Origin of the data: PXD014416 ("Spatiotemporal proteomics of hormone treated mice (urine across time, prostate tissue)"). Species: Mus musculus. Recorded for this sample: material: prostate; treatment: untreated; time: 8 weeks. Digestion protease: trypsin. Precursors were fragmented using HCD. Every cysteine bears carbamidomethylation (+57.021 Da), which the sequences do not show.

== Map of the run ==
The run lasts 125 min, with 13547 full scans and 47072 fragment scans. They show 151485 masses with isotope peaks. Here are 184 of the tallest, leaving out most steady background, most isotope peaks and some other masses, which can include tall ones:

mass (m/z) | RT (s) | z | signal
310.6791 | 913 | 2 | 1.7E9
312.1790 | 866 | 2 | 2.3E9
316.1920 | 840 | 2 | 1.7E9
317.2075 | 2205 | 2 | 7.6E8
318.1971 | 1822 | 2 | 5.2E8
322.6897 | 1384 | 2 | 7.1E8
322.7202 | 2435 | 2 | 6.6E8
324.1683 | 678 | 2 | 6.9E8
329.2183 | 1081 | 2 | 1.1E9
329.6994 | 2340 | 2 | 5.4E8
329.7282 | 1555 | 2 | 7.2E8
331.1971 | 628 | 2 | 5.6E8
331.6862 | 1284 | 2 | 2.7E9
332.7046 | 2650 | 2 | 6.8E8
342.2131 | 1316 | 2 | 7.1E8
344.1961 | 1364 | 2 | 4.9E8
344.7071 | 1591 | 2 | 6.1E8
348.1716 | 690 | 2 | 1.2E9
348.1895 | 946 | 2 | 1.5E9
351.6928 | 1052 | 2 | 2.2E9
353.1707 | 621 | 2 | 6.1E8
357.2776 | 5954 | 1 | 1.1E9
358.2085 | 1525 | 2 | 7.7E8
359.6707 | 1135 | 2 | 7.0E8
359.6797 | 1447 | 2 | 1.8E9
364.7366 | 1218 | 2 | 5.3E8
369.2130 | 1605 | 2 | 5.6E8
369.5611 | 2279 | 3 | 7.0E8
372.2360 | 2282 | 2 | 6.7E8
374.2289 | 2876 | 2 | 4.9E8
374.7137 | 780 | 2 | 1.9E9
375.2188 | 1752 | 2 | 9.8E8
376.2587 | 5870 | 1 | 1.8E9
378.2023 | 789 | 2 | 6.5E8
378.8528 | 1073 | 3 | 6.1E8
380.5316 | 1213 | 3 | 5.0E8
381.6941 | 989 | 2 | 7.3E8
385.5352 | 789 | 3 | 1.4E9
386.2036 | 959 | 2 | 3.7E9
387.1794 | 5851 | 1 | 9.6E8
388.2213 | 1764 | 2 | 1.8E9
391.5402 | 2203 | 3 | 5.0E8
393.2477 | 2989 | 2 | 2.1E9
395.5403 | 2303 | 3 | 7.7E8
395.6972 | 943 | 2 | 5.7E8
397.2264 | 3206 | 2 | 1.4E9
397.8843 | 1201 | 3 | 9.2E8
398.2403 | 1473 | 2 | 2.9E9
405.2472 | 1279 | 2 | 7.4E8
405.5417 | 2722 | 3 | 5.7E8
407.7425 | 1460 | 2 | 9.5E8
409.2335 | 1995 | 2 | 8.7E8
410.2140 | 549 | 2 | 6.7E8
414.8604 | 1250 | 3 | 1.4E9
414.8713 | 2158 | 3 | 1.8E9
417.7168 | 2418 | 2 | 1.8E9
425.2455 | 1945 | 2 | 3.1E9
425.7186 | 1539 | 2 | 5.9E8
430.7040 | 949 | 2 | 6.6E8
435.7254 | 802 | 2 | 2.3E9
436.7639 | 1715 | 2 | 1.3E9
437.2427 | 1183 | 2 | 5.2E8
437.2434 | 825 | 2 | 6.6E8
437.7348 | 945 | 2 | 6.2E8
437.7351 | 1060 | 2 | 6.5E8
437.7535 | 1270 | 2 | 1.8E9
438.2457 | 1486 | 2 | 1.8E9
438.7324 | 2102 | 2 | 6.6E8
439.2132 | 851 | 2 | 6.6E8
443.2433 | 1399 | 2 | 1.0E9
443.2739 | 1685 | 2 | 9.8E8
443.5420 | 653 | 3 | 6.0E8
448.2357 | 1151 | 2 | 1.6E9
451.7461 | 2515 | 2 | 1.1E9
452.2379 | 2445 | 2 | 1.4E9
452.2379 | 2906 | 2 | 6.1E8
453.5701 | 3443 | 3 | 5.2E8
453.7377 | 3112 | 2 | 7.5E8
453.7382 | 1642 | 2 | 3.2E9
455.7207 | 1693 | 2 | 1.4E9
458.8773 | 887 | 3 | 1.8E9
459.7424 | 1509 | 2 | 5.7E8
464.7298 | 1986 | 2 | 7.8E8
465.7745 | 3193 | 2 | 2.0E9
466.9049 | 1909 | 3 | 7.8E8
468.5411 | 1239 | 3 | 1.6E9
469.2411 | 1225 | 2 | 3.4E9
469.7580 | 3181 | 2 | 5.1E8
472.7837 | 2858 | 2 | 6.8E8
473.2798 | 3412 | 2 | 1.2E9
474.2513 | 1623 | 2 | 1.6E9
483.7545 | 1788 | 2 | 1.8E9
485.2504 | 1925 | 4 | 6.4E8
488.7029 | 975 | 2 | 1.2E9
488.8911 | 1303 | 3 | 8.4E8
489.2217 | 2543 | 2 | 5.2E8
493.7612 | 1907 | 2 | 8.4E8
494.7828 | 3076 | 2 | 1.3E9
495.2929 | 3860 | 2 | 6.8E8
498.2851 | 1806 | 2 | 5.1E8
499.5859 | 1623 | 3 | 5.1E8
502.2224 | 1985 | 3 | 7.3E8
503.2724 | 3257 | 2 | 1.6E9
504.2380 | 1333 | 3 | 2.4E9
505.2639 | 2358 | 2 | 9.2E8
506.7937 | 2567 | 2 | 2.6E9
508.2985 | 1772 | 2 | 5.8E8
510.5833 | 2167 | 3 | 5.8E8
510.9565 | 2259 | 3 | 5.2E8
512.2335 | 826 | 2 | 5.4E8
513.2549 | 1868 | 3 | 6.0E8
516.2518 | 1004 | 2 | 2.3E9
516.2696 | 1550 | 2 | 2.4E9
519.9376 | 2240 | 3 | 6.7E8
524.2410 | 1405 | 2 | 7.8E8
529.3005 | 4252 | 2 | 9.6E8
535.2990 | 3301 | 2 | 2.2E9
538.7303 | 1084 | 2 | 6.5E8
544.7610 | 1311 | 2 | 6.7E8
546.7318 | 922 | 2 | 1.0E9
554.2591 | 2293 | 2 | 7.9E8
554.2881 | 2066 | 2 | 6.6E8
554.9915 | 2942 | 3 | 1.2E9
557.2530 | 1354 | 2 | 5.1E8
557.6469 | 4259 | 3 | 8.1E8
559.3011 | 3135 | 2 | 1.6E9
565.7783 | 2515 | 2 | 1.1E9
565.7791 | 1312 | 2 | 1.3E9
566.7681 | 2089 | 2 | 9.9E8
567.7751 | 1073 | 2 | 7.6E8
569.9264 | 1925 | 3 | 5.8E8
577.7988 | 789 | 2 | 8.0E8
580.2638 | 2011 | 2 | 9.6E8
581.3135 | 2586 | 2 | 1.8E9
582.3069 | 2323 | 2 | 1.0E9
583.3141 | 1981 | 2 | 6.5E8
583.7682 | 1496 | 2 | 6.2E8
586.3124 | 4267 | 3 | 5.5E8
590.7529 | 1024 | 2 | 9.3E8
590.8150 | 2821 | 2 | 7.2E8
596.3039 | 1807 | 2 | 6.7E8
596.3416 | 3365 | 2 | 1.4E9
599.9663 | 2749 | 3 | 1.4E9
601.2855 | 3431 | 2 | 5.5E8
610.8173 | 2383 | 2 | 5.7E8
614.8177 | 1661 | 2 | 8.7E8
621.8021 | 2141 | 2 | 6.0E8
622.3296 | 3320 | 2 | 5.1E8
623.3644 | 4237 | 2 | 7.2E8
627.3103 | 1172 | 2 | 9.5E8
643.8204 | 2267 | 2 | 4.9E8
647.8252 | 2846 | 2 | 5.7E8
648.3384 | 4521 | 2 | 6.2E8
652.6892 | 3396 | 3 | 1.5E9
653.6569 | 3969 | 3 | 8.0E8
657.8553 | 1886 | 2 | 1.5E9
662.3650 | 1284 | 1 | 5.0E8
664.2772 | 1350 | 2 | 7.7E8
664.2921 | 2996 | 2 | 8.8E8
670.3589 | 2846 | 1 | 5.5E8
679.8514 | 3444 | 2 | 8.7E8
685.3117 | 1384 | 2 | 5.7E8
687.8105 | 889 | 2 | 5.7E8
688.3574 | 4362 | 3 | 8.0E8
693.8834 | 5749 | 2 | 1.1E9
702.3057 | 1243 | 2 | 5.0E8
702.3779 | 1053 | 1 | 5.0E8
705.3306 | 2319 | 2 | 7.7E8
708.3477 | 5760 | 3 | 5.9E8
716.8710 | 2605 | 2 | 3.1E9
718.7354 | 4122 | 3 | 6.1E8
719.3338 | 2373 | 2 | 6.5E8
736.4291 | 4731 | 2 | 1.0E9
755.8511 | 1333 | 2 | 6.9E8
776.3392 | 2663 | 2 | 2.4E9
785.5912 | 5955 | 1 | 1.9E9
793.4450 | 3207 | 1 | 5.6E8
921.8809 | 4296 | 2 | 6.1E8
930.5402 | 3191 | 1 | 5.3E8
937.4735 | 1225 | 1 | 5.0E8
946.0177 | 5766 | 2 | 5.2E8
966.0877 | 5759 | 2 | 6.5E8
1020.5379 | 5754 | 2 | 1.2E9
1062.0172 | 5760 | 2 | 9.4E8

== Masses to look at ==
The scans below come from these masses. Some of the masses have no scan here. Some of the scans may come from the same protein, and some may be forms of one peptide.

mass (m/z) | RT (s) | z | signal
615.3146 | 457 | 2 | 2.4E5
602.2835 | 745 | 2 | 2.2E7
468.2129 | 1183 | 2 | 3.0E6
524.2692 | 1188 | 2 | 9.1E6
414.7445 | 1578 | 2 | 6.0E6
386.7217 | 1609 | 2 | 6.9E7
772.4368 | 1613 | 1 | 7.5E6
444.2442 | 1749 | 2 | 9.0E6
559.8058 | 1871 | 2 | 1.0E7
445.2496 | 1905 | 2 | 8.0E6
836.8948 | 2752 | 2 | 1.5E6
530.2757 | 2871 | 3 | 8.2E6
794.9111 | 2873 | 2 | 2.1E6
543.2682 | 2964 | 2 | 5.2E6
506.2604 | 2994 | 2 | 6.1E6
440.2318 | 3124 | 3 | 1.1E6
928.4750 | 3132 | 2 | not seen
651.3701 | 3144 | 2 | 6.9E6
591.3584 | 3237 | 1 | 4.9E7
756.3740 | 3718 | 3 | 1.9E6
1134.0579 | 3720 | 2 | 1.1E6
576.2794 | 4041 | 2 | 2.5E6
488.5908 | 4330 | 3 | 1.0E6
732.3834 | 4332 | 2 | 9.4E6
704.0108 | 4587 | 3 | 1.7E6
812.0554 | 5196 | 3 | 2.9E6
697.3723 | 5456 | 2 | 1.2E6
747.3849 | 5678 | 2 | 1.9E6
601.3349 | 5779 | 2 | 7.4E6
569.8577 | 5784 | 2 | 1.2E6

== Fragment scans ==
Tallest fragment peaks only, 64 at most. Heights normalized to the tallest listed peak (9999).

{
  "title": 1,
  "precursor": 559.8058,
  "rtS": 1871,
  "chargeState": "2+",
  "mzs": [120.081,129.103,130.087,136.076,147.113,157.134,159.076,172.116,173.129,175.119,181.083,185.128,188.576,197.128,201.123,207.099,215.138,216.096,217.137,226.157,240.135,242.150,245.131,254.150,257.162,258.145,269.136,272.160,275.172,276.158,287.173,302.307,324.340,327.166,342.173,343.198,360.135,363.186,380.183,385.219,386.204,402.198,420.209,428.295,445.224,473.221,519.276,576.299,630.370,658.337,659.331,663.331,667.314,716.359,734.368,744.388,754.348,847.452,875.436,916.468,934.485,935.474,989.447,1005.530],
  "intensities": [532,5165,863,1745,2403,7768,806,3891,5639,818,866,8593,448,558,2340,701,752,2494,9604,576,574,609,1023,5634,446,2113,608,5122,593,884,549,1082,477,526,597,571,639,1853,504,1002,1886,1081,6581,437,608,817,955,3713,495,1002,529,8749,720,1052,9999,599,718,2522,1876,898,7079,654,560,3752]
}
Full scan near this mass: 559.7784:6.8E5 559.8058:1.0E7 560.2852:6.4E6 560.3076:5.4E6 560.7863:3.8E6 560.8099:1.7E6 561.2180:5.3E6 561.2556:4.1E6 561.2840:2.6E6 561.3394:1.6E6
Putative peptide: IASLASGVGSEK - 99%
Peak assignments: 147.113 = y1, 276.158 = y2, 363.186 = y3, 420.209 = y4, 519.276 = y5, 576.299 = y6, 663.331 = y7, 734.368 = y8, 847.452 = y9, 934.485 = y10, 1005.530 = y11, 185.128 = b2, 272.160 = b3, 129.103 = y1-H2O, 130.087 = y1-NH3, 258.145 = y2-H2O, 402.198 = y4-H2O, 716.359 = y8-H2O, 916.468 = y10-H2O, 254.150 = b3-H2O, 157.134 = a2, 159.076 = internal-AS, 173.129 = internal-SL-CO, 201.123 = internal-SL, 216.096 = internal-ASG, 343.198 = internal-ASLA

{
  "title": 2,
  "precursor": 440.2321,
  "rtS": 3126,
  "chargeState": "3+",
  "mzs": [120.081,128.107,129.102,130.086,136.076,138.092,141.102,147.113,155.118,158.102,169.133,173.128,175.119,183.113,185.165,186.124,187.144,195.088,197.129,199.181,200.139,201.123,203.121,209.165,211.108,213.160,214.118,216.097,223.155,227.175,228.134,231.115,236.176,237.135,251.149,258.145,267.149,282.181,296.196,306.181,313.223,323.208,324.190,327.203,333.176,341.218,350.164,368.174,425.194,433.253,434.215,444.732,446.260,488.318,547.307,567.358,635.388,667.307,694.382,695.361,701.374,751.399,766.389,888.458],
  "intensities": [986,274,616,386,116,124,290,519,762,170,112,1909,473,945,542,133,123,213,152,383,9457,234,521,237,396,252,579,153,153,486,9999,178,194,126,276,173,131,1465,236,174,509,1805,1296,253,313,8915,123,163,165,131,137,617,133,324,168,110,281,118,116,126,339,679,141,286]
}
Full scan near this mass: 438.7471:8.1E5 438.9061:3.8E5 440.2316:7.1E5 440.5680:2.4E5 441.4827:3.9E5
Putative peptide: TVMVHGFTLGEK - 90%
Peak assignments: 147.113 = y1, 333.176 = y3, 446.260 = y4, 547.307 = y5, 694.382 = y6, 751.399 = y7, 888.458 = y8, 444.732 = y8 2+, 201.123 = b2, 129.102 = y1-H2O, 130.086 = y1-NH3, 258.145 = y2-H2O, 183.113 = b2-H2O, 173.128 = a2, 120.081 = immonium F

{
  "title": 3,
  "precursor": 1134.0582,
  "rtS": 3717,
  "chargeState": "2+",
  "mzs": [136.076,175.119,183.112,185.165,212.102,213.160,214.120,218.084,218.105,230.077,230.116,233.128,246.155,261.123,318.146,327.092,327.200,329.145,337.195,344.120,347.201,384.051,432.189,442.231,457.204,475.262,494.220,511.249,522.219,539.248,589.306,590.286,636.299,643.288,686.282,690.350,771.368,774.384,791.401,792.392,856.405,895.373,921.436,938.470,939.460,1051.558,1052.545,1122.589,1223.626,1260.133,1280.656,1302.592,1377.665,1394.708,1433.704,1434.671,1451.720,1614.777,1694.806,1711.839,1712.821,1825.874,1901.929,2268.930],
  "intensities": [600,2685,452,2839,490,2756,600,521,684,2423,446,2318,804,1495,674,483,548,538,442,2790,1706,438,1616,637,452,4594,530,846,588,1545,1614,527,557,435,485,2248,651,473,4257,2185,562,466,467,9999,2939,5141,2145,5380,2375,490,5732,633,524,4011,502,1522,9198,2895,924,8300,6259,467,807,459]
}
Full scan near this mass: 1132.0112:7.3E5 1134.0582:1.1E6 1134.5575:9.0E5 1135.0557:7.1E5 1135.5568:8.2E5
Putative peptide: IVNDNPYGNGTAIFTTNGATAR - 99%
Peak assignments: 175.119 = y1, 246.155 = y2, 347.201 = y3, 475.262 = y5, 589.306 = y6, 690.350 = y7, 791.401 = y8, 938.470 = y9, 1051.558 = y10, 1122.589 = y11, 1223.626 = y12, 1280.656 = y13, 1394.708 = y14, 1451.720 = y15, 1614.777 = y16, 1711.839 = y17, 1825.874 = y18, 213.160 = b2, 327.200 = b3, 442.231 = b4, 774.384 = y8-NH3, 921.436 = y9-NH3, 1377.665 = y14-NH3, 1433.704 = y15-H2O, 1694.806 = y17-NH3, 539.248 = b5-NH3, 636.299 = b6-NH3, 185.165 = a2, 212.102 = internal-NP, 214.120 = internal-VN, 230.077 = internal-ND, 233.128 = internal-PY-CO, 261.123 = internal-PY, 318.146 = internal-PYG, 329.145 = internal-VND, 344.120 = internal-NDN, 432.189 = internal-NPYG, 136.076 = immonium Y

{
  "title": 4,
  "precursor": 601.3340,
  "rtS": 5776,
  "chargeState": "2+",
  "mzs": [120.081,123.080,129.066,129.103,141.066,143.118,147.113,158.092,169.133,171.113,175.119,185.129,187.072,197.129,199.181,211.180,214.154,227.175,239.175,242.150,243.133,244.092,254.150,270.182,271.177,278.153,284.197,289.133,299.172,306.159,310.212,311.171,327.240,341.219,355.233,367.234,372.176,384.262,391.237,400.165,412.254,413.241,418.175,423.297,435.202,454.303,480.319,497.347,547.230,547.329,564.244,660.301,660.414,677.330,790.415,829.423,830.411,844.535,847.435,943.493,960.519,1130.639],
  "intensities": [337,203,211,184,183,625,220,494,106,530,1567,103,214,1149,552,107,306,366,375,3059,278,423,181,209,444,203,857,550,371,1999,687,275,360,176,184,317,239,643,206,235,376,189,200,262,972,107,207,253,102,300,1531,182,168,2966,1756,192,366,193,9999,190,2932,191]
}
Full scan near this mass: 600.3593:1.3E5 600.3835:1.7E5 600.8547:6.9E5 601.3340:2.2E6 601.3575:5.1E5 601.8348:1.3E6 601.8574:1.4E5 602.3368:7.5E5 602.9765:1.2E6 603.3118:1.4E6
Putative peptide: AGLLGLLEEMR - 99%
Peak assignments: 175.119 = y1, 306.159 = y2, 435.202 = y3, 564.244 = y4, 677.330 = y5, 790.415 = y6, 847.435 = y7, 960.519 = y8, 129.066 = b2, 242.150 = b3, 355.233 = b4, 412.254 = b5, 158.092 = y1-NH3, 289.133 = y2-NH3, 418.175 = y3-NH3, 660.301 = y5-NH3, 829.423 = y7-H2O, 830.411 = y7-NH3, 943.493 = y8-NH3, 214.154 = a3, 327.240 = a4, 384.262 = a5, 143.118 = internal-GL-CO, 171.113 = internal-GL, 199.181 = internal-LL-CO, 227.175 = internal-LL, 243.133 = internal-LE, 284.197 = internal-GLL, 341.219 = internal-GLLG, 372.176 = internal-LEE, 413.241 = internal-GLLE

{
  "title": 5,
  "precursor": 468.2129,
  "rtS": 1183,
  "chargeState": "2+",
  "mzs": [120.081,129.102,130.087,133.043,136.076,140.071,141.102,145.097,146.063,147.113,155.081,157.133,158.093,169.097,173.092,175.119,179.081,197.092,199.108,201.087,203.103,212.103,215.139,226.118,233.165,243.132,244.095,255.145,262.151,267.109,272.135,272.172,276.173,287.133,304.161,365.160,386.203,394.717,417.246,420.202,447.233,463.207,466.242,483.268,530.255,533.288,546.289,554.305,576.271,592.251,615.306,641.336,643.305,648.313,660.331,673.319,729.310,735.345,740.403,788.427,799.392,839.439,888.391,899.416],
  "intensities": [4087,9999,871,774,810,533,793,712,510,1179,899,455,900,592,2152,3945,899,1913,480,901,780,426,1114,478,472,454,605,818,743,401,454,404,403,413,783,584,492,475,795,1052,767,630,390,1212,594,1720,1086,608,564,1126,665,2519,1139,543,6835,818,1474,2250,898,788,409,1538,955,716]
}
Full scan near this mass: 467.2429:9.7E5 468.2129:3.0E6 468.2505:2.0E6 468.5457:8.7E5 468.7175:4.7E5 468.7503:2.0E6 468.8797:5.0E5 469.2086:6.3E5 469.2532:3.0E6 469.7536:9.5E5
Putative peptide: AESDIMNR - 90%
Peak assignments: 175.119 = y1, 420.202 = y3, 533.288 = y4, 648.313 = y5, 735.345 = y6, 201.087 = b2, 158.093 = y1-NH3, 272.135 = y2-NH3, 173.092 = a2

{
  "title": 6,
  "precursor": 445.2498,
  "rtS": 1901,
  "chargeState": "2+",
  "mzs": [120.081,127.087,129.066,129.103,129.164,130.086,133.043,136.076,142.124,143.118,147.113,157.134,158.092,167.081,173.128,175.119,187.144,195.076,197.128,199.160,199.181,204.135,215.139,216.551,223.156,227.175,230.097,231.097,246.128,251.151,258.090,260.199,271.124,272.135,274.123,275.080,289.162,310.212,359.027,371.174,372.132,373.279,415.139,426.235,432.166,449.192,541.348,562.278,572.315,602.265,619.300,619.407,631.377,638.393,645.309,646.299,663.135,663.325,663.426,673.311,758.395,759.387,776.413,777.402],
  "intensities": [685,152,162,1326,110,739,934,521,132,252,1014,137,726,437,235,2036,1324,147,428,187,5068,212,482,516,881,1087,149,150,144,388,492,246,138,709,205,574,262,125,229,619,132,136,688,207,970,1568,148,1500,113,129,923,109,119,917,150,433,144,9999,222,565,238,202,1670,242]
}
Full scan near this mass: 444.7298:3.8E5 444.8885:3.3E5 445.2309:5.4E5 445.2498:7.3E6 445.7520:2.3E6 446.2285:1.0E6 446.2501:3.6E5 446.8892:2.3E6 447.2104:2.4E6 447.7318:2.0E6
Putative peptide: IITLCNR - 99%
Peak assignments: 175.119 = y1, 289.162 = y2, 449.192 = y3, 562.278 = y4, 663.325 = y5, 776.413 = y6, 227.175 = b2, 158.092 = y1-NH3, 272.135 = y2-NH3, 432.166 = y3-NH3, 645.309 = y5-H2O, 646.299 = y5-NH3, 758.395 = y6-H2O, 759.387 = y6-NH3, 310.212 = b3-H2O, 199.181 = a2, 187.144 = internal-IT-CO, 197.128 = internal-IT-H2O, 215.139 = internal-IT, 246.128 = internal-LC-CO, 274.123 = internal-LC, 275.080 = internal-CN, 133.043 = immonium C(cam)

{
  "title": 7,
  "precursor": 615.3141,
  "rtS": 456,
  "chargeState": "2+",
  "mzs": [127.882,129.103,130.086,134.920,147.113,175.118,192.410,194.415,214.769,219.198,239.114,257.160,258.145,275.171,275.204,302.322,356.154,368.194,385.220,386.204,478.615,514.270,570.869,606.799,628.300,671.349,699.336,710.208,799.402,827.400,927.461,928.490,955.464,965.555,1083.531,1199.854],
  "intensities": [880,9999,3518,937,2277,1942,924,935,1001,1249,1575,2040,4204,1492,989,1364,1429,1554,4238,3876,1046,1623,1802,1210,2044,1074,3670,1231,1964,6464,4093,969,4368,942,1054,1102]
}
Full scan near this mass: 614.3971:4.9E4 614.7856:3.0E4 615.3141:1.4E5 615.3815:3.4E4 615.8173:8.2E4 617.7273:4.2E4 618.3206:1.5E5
Putative peptide: RVEENAQQQK - 99%
Peak assignments: 147.113 = y1, 275.171 = y2, 385.220 = b3, 514.270 = b4, 628.300 = b5, 699.336 = b6, 827.400 = b7, 955.464 = b8, 1083.531 = b9, 129.103 = y1-H2O, 130.086 = y1-NH3, 257.160 = y2-H2O, 258.145 = y2-NH3, 386.204 = y3-NH3, 368.194 = b3-NH3, 671.349 = a6, 799.402 = a7, 927.461 = a8, 606.799 = precursor-NH3 2+

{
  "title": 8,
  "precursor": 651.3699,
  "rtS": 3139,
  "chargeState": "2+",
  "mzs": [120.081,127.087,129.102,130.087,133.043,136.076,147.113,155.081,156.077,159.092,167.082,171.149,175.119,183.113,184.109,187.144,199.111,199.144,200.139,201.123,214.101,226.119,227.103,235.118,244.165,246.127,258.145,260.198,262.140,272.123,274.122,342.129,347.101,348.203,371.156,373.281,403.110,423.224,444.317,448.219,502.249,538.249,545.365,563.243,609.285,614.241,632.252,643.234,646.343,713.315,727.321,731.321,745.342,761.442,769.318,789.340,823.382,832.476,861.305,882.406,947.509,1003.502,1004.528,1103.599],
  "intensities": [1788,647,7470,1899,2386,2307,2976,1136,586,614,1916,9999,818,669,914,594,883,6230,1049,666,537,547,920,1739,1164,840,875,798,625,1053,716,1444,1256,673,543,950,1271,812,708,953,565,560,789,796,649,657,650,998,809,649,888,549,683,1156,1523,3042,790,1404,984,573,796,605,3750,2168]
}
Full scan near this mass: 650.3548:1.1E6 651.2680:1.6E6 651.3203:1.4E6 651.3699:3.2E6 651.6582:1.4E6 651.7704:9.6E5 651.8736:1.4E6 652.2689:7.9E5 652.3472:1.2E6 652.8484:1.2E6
Putative peptide: VVVGDASETALLK - 99%
Peak assignments: 147.113 = y1, 260.198 = y2, 373.281 = y3, 444.317 = y4, 545.365 = y5, 761.442 = y7, 832.476 = y8, 947.509 = y9, 1004.528 = y10, 1103.599 = y11, 199.144 = b2, 129.102 = y1-H2O, 130.087 = y1-NH3, 171.149 = a2, 272.123 = internal-VGD
Probably co-isolated: QMCICADFEK/2 at m/z 651.27, with 423.224 = y3, 538.249 = y4, 609.285 = y5, 769.318 = y6, 882.406 = y7

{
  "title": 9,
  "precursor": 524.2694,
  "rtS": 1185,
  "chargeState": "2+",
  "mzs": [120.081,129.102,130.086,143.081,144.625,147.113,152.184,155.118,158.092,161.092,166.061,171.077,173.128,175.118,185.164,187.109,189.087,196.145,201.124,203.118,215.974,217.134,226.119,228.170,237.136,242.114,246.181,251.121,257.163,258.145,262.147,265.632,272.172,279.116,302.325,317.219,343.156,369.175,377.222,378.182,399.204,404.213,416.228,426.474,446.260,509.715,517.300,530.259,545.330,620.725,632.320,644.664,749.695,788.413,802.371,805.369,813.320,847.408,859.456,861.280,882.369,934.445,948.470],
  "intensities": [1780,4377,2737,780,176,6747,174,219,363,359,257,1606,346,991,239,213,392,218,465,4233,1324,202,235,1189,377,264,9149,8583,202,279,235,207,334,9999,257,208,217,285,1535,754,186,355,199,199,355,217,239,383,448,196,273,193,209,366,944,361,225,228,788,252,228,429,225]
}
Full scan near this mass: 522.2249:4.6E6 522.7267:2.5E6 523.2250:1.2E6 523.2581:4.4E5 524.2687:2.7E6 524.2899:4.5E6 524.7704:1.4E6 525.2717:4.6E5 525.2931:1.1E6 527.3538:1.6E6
Putative peptide: LSNTDLEQK - 99%
Peak assignments: 147.113 = y1, 404.213 = y3, 517.300 = y4, 632.320 = y5, 847.408 = y7, 934.445 = y8, 201.124 = b2, 129.102 = y1-H2O, 130.086 = y1-NH3, 257.163 = y2-H2O, 258.145 = y2-NH3, 173.128 = a2

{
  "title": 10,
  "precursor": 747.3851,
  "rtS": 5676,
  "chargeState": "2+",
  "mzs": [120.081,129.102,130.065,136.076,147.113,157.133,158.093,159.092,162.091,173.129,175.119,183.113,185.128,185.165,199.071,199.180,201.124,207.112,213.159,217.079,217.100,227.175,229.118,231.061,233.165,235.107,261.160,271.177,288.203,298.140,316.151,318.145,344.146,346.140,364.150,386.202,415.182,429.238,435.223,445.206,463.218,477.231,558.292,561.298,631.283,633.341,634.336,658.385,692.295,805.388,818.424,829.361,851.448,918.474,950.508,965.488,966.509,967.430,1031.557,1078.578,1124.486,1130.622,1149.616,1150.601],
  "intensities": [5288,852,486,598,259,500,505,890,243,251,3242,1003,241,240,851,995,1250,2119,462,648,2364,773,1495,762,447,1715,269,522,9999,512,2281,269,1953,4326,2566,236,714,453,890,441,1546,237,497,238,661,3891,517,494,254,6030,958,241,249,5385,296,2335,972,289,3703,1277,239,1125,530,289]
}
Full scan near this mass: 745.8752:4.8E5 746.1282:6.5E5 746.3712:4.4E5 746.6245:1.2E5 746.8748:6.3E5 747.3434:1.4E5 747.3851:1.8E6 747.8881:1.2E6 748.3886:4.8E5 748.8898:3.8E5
Putative peptide: FSEVILGDVMDIR - 99%
Peak assignments: 175.119 = y1, 288.203 = y2, 633.341 = y5, 805.388 = y7, 918.474 = y8, 1031.557 = y9, 1130.622 = y10, 235.107 = b2, 364.150 = b3, 463.218 = b4, 158.093 = y1-NH3, 271.177 = y2-NH3, 386.202 = y3-NH3, 217.100 = b2-H2O, 346.140 = b3-H2O, 445.206 = b4-H2O, 558.292 = b5-H2O, 207.112 = a2, 435.223 = a4, 185.165 = internal-VI-CO, 199.180 = internal-IL-CO, 201.124 = internal-EV-CO, 213.159 = internal-VI, 227.175 = internal-IL, 229.118 = internal-EV, 298.140 = internal-SEV-H2O, 316.151 = internal-SEV, 429.238 = internal-SEVI, 120.081 = immonium F

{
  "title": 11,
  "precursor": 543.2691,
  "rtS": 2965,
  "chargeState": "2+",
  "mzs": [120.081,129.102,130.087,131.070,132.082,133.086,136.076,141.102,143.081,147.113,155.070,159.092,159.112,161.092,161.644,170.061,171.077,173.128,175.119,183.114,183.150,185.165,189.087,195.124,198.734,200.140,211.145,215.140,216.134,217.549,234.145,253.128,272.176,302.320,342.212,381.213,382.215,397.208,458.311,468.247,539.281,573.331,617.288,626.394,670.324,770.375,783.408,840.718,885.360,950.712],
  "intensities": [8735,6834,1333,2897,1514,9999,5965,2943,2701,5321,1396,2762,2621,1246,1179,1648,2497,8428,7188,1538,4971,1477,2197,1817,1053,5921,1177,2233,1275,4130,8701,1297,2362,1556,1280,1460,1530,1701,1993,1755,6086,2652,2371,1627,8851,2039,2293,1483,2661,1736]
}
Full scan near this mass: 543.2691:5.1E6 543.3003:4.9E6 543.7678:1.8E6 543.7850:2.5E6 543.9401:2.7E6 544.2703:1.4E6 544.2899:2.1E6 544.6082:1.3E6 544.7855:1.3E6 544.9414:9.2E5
Putative peptide: STNIMASFSK - 99%
Peak assignments: 147.113 = y1, 234.145 = y2, 381.213 = y3, 468.247 = y4, 539.281 = y5, 670.324 = y6, 783.408 = y7, 189.087 = b2, 129.102 = y1-H2O, 130.087 = y1-NH3, 216.134 = y2-H2O, 171.077 = b2-H2O, 161.092 = a2, 120.081 = immonium F

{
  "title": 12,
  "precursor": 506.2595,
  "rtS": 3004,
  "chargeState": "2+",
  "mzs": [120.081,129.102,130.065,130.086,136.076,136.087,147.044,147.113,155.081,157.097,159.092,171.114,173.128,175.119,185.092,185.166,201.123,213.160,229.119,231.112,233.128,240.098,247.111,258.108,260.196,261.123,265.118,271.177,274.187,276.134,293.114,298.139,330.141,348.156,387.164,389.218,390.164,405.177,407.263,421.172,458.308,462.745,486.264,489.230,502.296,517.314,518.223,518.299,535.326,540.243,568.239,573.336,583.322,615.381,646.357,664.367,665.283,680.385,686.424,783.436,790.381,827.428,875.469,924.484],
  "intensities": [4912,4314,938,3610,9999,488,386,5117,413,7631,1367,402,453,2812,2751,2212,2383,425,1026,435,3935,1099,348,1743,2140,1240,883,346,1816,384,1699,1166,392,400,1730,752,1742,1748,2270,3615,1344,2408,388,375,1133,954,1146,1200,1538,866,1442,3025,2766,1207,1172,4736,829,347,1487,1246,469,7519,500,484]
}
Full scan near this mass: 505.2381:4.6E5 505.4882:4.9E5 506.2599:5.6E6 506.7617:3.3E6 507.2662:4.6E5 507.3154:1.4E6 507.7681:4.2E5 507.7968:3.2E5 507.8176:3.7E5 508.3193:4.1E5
Putative peptide: SPYEQFLK - 99%
Peak assignments: 147.113 = y1, 260.196 = y2, 407.263 = y3, 535.326 = y4, 664.367 = y5, 827.428 = y6, 924.484 = y7, 462.745 = y7 2+, 185.092 = b2, 348.156 = b3, 129.102 = y1-H2O, 130.086 = y1-NH3, 517.314 = y4-H2O, 518.299 = y4-NH3, 646.357 = y5-H2O, 330.141 = b3-H2O, 157.097 = a2, 233.128 = internal-PY-CO, 240.098 = internal-EQ-H2O, 258.108 = internal-EQ, 261.123 = internal-PY, 265.118 = internal-YE-CO, 276.134 = internal-QF, 293.114 = internal-YE, 387.164 = internal-EQF-H2O, 389.218 = internal-QFL, 390.164 = internal-PYE, 405.177 = internal-EQF, 421.172 = internal-YEQ, 518.223 = internal-PYEQ, 568.239 = internal-YEQF, 120.081 = immonium F, 136.076 = immonium Y

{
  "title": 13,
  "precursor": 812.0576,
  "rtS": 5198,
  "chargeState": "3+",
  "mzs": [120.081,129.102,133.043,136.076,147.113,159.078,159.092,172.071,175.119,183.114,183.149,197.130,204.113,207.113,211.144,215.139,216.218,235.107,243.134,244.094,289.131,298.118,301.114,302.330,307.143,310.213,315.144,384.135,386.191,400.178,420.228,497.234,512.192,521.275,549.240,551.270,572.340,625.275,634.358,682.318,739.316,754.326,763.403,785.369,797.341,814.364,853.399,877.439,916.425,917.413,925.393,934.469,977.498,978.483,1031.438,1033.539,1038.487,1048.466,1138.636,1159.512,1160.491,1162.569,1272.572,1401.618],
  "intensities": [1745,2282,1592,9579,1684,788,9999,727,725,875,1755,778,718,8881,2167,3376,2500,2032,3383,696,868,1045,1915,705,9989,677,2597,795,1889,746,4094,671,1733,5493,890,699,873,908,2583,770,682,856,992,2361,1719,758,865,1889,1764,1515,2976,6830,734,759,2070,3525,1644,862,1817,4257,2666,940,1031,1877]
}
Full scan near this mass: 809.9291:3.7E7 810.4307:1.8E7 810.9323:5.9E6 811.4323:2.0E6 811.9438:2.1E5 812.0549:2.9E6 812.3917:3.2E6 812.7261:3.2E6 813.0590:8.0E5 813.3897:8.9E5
Putative peptide: AYWQVHMDQLEVGNELTLCK - 99%
Peak assignments: 147.113 = y1, 307.143 = y2, 420.228 = y3, 521.275 = y4, 634.358 = y5, 763.403 = y6, 877.439 = y7, 934.469 = y8, 1033.539 = y9, 1162.569 = y10, 235.107 = b2, 549.240 = b4, 785.369 = b6, 916.425 = b7, 1031.438 = b8, 1159.512 = b9, 1272.572 = b10, 1401.618 = b11, 129.102 = y1-H2O, 289.131 = y2-H2O, 207.113 = a2, 172.071 = internal-GN, 197.130 = internal-LT-H2O, 215.139 = internal-LT, 243.134 = internal-LE, 244.094 = internal-DQ, 301.114 = internal-GNE, 315.144 = internal-WQ, 384.135 = internal-HMD, 512.192 = internal-HMDQ, 551.270 = internal-WQVH, 133.043 = immonium C(cam), 136.076 = immonium Y, 159.092 = immonium W

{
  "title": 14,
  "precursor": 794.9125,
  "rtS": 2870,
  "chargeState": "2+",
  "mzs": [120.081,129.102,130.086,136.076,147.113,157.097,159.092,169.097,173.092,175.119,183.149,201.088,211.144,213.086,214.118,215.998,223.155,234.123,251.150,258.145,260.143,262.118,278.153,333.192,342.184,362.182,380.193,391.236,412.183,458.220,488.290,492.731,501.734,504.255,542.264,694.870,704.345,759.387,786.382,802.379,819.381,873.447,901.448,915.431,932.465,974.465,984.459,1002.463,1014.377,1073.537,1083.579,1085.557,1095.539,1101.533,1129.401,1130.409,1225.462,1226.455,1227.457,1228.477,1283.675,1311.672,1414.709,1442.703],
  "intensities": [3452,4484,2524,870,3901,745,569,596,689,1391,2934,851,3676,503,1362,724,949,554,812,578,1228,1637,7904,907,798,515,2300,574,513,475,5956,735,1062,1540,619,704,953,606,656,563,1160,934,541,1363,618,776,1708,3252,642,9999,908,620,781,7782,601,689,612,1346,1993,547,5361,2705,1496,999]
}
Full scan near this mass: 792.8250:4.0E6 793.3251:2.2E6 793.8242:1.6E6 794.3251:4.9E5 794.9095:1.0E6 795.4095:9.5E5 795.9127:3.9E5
Putative peptide: AEFRPGQESVPIMK - 99%
Peak assignments: 147.113 = y1, 278.153 = y2, 391.236 = y3, 488.290 = y4, 1085.557 = y10, 694.870 = y12 2+, 759.387 = y13 2+, 201.088 = b2, 504.255 = b4, 786.382 = b7, 915.431 = b8, 458.220 = b8 2+, 1002.463 = b9, 501.734 = b9 2+, 1101.533 = b10, 1311.672 = b12, 1442.703 = b13, 129.102 = y1-H2O, 130.086 = y1-NH3, 260.143 = y2-H2O, 984.459 = b9-H2O, 492.731 = b9-H2O 2+, 542.264 = b10-H2O 2+, 173.092 = a2, 974.465 = a9, 1073.537 = a10, 1283.675 = a12, 1414.709 = a13, 183.149 = internal-PI-CO, 211.144 = internal-PI, 342.184 = internal-PIM, 412.183 = internal-PGQE, 120.081 = immonium F

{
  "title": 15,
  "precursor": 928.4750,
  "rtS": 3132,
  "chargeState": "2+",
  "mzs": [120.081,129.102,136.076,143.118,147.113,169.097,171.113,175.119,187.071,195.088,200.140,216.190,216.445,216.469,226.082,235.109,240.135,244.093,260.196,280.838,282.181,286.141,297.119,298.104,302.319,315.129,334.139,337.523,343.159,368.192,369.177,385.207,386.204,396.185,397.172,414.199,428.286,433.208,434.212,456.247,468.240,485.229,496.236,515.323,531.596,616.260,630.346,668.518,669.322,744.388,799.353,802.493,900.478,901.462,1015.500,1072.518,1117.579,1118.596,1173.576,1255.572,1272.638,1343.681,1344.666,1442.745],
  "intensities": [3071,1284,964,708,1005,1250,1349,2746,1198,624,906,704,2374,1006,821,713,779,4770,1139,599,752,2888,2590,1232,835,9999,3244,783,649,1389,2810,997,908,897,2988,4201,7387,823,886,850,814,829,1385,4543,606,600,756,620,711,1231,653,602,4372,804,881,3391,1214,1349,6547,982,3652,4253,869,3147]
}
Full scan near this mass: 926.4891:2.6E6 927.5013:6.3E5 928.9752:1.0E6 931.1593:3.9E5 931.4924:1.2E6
Putative peptide: QDAVVAVTGDGVNDSPALK - 99%
Peak assignments: 147.113 = y1, 260.196 = y2, 428.286 = y4, 515.323 = y5, 630.346 = y6, 744.388 = y7, 900.478 = y9, 1015.500 = y10, 1072.518 = y11, 1173.576 = y12, 1272.638 = y13, 1343.681 = y14, 1442.745 = y15, 244.093 = b2, 315.129 = b3, 414.199 = b4, 129.102 = y1-H2O, 226.082 = b2-H2O, 297.119 = b3-H2O, 298.104 = b3-NH3, 396.185 = b4-H2O, 397.172 = b4-NH3, 496.236 = b5-NH3, 386.204 = a4, 143.118 = internal-AV-CO, 169.097 = internal-PA, 171.113 = internal-AV, 187.071 = internal-DA, 282.181 = internal-PAL, 286.141 = internal-DAV, 385.207 = internal-DAVV

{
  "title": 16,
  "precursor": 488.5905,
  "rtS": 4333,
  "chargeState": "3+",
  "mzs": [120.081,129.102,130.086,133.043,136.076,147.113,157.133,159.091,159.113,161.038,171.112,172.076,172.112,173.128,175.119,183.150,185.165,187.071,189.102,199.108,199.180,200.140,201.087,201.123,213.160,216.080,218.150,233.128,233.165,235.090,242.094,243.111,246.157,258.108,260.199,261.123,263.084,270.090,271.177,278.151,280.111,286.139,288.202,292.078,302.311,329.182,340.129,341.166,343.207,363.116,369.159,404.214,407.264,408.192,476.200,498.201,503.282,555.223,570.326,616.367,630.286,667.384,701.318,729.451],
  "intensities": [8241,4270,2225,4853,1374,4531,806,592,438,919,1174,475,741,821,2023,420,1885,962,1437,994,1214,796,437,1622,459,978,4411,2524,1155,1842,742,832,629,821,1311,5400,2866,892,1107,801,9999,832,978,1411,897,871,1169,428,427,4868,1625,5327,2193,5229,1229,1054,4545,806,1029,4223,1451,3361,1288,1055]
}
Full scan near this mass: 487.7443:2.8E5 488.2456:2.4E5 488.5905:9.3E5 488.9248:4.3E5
Putative peptide: CMALSTAILVGEAK - 99%
Peak assignments: 147.113 = y1, 218.150 = y2, 404.214 = y4, 503.282 = y5, 616.367 = y6, 729.451 = y7, 292.078 = b2, 363.116 = b3, 476.200 = b4, 129.102 = y1-H2O, 130.086 = y1-NH3, 200.140 = y2-H2O, 201.123 = y2-NH3, 329.182 = y3-H2O, 133.043 = a1, 258.108 = internal-GEA, 286.139 = internal-VGE

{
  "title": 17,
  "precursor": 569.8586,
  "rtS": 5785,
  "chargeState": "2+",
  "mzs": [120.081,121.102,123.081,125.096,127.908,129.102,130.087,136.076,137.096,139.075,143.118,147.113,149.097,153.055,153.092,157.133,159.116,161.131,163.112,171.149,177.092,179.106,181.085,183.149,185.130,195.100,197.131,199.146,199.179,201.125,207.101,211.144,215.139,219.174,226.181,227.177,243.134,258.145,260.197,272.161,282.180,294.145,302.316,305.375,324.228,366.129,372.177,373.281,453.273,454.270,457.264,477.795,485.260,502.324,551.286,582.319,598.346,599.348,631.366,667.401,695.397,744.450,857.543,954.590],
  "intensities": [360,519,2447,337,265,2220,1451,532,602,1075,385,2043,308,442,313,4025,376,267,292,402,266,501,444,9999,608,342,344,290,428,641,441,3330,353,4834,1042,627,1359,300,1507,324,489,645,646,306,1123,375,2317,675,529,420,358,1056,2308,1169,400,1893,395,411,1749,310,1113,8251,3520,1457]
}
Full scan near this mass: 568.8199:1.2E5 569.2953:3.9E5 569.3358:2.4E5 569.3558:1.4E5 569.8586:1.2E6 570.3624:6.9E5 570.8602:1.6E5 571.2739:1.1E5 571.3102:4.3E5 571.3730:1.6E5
Putative peptide: ALPILEELLK - 99%
Peak assignments: 147.113 = y1, 260.197 = y2, 373.281 = y3, 502.324 = y4, 631.366 = y5, 744.450 = y6, 857.543 = y7, 954.590 = y8, 477.795 = y8 2+, 185.130 = b2, 282.180 = b3, 129.102 = y1-H2O, 130.087 = y1-NH3, 157.133 = a2, 324.228 = internal-LPI, 372.177 = internal-LEE, 453.273 = internal-PILE, 485.260 = internal-ILEE, 695.397 = internal-PILEEL

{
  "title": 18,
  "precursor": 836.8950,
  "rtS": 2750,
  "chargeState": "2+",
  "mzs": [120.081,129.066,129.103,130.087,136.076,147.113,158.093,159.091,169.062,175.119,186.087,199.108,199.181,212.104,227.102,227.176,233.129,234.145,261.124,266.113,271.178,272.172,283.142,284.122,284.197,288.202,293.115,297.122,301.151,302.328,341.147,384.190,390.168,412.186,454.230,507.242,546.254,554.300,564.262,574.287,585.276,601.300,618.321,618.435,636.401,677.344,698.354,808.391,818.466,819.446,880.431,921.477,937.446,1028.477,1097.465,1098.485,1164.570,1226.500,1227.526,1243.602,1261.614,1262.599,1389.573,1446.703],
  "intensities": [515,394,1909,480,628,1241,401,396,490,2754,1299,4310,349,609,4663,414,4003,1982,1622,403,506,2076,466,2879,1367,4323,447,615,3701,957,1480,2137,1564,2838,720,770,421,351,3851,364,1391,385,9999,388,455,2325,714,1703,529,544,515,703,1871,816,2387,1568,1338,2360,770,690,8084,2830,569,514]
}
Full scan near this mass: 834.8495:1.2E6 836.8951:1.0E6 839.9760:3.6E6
Putative peptide: PEGQPGGELMLGGTDSK - 99%
Peak assignments: 147.113 = y1, 234.145 = y2, 507.242 = y5, 564.262 = y6, 677.344 = y7, 808.391 = y8, 921.477 = y9, 1164.570 = y12, 1261.614 = y13, 1446.703 = y15, 227.102 = b2, 284.122 = b3, 412.186 = b4, 129.103 = y1-H2O, 130.087 = y1-NH3, 546.254 = y6-H2O, 1243.602 = y13-H2O, 266.113 = b3-H2O, 199.108 = a2, 384.190 = a4, 212.104 = internal-PGG, 283.142 = internal-GQP, 341.147 = internal-PGGE, 454.230 = internal-PGGEL

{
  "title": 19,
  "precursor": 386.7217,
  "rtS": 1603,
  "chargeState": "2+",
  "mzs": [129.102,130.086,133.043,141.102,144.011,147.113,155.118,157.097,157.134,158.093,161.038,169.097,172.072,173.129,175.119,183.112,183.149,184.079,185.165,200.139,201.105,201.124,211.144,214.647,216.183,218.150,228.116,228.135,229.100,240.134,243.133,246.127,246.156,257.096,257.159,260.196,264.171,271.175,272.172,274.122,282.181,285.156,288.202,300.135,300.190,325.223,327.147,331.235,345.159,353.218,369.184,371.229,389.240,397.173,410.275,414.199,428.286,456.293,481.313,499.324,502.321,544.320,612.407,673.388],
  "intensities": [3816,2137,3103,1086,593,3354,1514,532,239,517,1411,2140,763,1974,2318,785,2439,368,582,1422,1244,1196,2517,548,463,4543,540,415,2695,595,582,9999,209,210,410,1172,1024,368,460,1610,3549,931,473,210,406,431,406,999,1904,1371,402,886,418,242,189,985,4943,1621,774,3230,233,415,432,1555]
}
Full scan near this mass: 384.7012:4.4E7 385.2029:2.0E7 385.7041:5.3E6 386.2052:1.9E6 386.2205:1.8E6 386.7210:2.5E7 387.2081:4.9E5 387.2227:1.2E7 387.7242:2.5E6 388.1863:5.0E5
Putative peptide: CLAPLAK - 99%
Peak assignments: 147.113 = y1, 218.150 = y2, 331.235 = y3, 428.286 = y4, 214.647 = y4 2+, 499.324 = y5, 612.407 = y6, 274.122 = b2, 345.159 = b3, 129.102 = y1-H2O, 130.086 = y1-NH3, 200.139 = y2-H2O, 201.124 = y2-NH3, 410.275 = y4-H2O, 327.147 = b3-H2O, 133.043 = a1, 246.127 = a2, 141.102 = internal-AP-CO, 169.097 = internal-AP, 183.149 = internal-PL-CO, 211.144 = internal-PL, 282.181 = internal-LAP, 353.218 = internal-APLA

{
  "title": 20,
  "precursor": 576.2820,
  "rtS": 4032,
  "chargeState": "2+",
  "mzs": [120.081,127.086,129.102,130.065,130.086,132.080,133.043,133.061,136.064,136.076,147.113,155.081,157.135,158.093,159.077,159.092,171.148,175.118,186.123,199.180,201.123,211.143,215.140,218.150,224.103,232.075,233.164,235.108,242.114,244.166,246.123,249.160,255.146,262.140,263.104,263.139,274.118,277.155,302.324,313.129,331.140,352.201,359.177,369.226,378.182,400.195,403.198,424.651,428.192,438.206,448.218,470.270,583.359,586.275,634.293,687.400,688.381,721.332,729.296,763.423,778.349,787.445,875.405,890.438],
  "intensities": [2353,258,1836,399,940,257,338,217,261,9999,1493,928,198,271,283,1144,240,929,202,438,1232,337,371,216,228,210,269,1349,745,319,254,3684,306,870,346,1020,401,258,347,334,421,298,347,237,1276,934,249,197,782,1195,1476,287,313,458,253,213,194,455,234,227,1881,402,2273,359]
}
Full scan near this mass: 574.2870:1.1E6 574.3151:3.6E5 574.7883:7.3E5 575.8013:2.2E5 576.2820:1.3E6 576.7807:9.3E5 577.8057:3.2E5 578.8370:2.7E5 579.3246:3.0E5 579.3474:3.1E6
Putative peptide: LYPGSWWDK - 99%
Peak assignments: 147.113 = y1, 262.140 = y2, 448.218 = y3, 634.293 = y4, 721.332 = y5, 778.349 = y6, 875.405 = y7, 438.206 = y7 2+, 277.155 = b2, 129.102 = y1-H2O, 130.086 = y1-NH3, 249.160 = a2, 127.086 = internal-PG-CO, 155.081 = internal-PG, 224.103 = internal-PGS-H2O, 242.114 = internal-PGS, 246.123 = internal-SW-CO, 274.118 = internal-SW, 313.129 = internal-GSW-H2O, 331.140 = internal-GSW, 428.192 = internal-PGSW, 729.296 = internal-PGSWWD, 136.076 = immonium Y, 159.092 = immonium W

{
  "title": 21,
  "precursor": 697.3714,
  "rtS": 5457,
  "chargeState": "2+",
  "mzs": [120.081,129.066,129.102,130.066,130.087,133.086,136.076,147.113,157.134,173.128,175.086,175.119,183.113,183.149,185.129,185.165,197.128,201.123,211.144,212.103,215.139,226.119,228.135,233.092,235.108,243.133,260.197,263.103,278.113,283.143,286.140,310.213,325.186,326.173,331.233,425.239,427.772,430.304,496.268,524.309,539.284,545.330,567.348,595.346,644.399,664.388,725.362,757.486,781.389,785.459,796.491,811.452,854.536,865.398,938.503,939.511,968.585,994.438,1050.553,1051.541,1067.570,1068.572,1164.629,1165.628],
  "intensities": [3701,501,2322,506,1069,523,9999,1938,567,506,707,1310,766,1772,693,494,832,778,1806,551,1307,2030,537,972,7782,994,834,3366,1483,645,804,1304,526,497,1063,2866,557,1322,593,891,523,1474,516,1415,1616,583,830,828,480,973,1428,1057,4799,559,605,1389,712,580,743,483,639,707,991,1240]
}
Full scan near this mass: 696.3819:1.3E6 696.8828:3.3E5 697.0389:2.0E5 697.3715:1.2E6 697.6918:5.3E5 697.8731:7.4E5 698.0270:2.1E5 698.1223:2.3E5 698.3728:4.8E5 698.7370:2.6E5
Putative peptide: DFYNPLVDVALK - 99%
Peak assignments: 147.113 = y1, 260.197 = y2, 331.233 = y3, 430.304 = y4, 545.330 = y5, 644.399 = y6, 757.486 = y7, 854.536 = y8, 427.772 = y8 2+, 968.585 = y9, 263.103 = b2, 129.102 = y1-H2O, 130.087 = y1-NH3, 235.108 = a2, 157.134 = internal-AL-CO, 183.149 = internal-PL-CO, 185.129 = internal-AL, 211.144 = internal-PL, 212.103 = internal-NP, 278.113 = internal-YN, 286.140 = internal-DVA, 310.213 = internal-PLV, 325.186 = internal-NPL, 425.239 = internal-PLVD, 524.309 = internal-PLVDV, 595.346 = internal-PLVDVA, 120.081 = immonium F, 136.076 = immonium Y

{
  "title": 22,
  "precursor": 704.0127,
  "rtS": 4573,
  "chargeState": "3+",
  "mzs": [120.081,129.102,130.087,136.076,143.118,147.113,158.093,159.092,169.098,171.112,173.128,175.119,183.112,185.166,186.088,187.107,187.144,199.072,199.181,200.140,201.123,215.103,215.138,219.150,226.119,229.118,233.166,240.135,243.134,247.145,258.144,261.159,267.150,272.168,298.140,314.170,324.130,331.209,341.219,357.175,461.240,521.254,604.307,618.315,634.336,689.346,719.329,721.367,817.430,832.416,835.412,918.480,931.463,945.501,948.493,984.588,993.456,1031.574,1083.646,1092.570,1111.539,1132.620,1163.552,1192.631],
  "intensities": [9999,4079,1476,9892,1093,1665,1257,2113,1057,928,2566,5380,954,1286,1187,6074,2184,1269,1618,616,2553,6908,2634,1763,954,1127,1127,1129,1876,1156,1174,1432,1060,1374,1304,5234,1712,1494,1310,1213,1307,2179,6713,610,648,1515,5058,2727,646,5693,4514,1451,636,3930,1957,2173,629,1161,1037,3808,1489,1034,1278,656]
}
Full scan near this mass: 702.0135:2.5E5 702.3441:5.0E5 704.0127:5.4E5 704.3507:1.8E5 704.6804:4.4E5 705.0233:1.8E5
Putative peptide: LENINGVSDGYLNSLCSVR - 99%
Peak assignments: 175.119 = y1, 521.254 = y4, 634.336 = y5, 721.367 = y6, 835.412 = y7, 948.493 = y8, 1111.539 = y9, 243.134 = b2, 357.175 = b3, 158.093 = y1-NH3, 931.463 = y8-NH3, 215.138 = a2, 136.076 = immonium Y
Probably co-isolated: DVVFLIDGSEGVR/2 at m/z 703.37, with 215.103 = b2, 314.170 = b3, 331.209 = y3, 461.240 = b4, 604.307 = y6, 719.329 = y7, 832.416 = y8, 945.501 = y9, 1092.570 = y10

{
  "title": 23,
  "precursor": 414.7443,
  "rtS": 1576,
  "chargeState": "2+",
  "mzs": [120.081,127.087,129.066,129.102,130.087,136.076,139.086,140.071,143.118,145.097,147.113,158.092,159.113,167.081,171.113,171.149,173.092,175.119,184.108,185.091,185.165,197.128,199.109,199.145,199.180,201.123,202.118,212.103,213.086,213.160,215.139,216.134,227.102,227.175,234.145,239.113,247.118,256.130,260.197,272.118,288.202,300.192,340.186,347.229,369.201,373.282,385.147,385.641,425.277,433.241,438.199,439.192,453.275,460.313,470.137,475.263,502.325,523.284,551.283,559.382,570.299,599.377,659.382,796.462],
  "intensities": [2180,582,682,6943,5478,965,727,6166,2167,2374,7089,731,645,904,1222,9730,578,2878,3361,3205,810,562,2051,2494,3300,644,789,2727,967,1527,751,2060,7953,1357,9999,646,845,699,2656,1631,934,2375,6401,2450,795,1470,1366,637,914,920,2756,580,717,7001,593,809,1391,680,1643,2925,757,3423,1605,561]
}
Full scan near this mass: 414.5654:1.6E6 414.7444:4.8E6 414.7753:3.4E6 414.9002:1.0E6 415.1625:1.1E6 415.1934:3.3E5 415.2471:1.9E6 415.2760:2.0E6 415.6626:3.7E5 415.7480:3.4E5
Putative peptide: QTPEIIK - 99%
Peak assignments: 147.113 = y1, 260.197 = y2, 373.282 = y3, 502.325 = y4, 599.377 = y5, 300.192 = y5 2+, 129.102 = y1-H2O, 130.087 = y1-NH3, 212.103 = b2-H2O, 213.086 = b2-NH3, 438.199 = b4-H2O, 551.283 = b5-H2O, 202.118 = a2, 340.186 = internal-PEI

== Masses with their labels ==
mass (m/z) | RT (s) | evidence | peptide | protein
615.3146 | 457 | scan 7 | RVEENAQQQK | Dsp
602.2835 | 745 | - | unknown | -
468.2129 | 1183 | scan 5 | AESDIMNR | Atp12a
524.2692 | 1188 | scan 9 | LSNTDLEQK | Atp12a
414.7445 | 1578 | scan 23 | QTPEIIK | Atp12a
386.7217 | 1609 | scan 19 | CLAPLAK | Gapdh (or a close relative)
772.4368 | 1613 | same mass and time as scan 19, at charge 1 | CLAPLAK | Gapdh (or a close relative)
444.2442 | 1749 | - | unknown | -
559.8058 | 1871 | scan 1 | IASLASGVGSEK | Atp12a
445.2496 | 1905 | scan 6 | IITLCNR | Atp12a
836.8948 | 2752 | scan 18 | PEGQPGGELMLGGTDSK | Ctsd
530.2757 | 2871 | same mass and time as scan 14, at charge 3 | AEFRPGQESVPIMK | Atp12a
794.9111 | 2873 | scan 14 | AEFRPGQESVPIMK | Atp12a
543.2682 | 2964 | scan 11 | STNIMASFSK | Atp12a
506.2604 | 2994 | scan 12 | SPYEQFLK | Fam3d
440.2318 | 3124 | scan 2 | TVMVHGFTLGEK | Iars2
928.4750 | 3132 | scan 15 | QDAVVAVTGDGVNDSPALK | Atp12a
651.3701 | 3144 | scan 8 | VVVGDASETALLK | Atp12a
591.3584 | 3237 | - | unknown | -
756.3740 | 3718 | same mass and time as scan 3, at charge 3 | IVNDNPYGNGTAIFTTNGATAR | Aldh6a1
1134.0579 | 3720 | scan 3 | IVNDNPYGNGTAIFTTNGATAR | Aldh6a1
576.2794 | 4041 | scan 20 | LYPGSWWDK | Atp12a
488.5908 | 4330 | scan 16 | CMALSTAILVGEAK | Aldh6a1
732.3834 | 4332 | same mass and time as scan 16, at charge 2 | CMALSTAILVGEAK | Aldh6a1
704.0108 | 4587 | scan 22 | LENINGVSDGYLNSLCSVR | Dsp
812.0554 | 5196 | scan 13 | AYWQVHMDQLEVGNELTLCK | Ctsd
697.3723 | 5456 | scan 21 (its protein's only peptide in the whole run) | DFYNPLVDVALK | Cldn8 (rests on one peptide)
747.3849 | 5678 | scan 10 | FSEVILGDVMDIR | Atp12a
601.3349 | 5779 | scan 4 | AGLLGLLEEMR | Myh1 (or a close relative)
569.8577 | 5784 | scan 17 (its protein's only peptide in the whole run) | ALPILEELLK | Tmtc3 (rests on one peptide)

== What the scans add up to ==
- Scans 1, 5, 6, 8, 9, 10, 11, 14, 15, 20 and 23: 11 peptides of Potassium-transporting ATPase alpha chain 2 (Atp12a, Q9Z1W8). These scans cover residues 58-66, 97-103, 165-174, 281-292, 435-455, 457-482, 719-737, 838-845 and 1023-1031 of its 1035 residues.
- Scans 3 and 16: 2 peptides of Methylmalonate-semialdehyde/malonate-semialdehyde dehydrogenase [acylating], mitochondrial (Aldh6a1, Q9EQ20). These scans cover residues 317-330 and 437-458 of its 535 residues.
- Scans 7 and 22: 2 peptides of Desmoplakin (Dsp, E9Q557). These scans cover residues 765-783 and 1437-1446 of its 2883 residues.
- Scans 13 and 18: 2 peptides of Cathepsin D (Ctsd, P18242). These scans cover residues 235-251 and 266-285 of its 410 residues.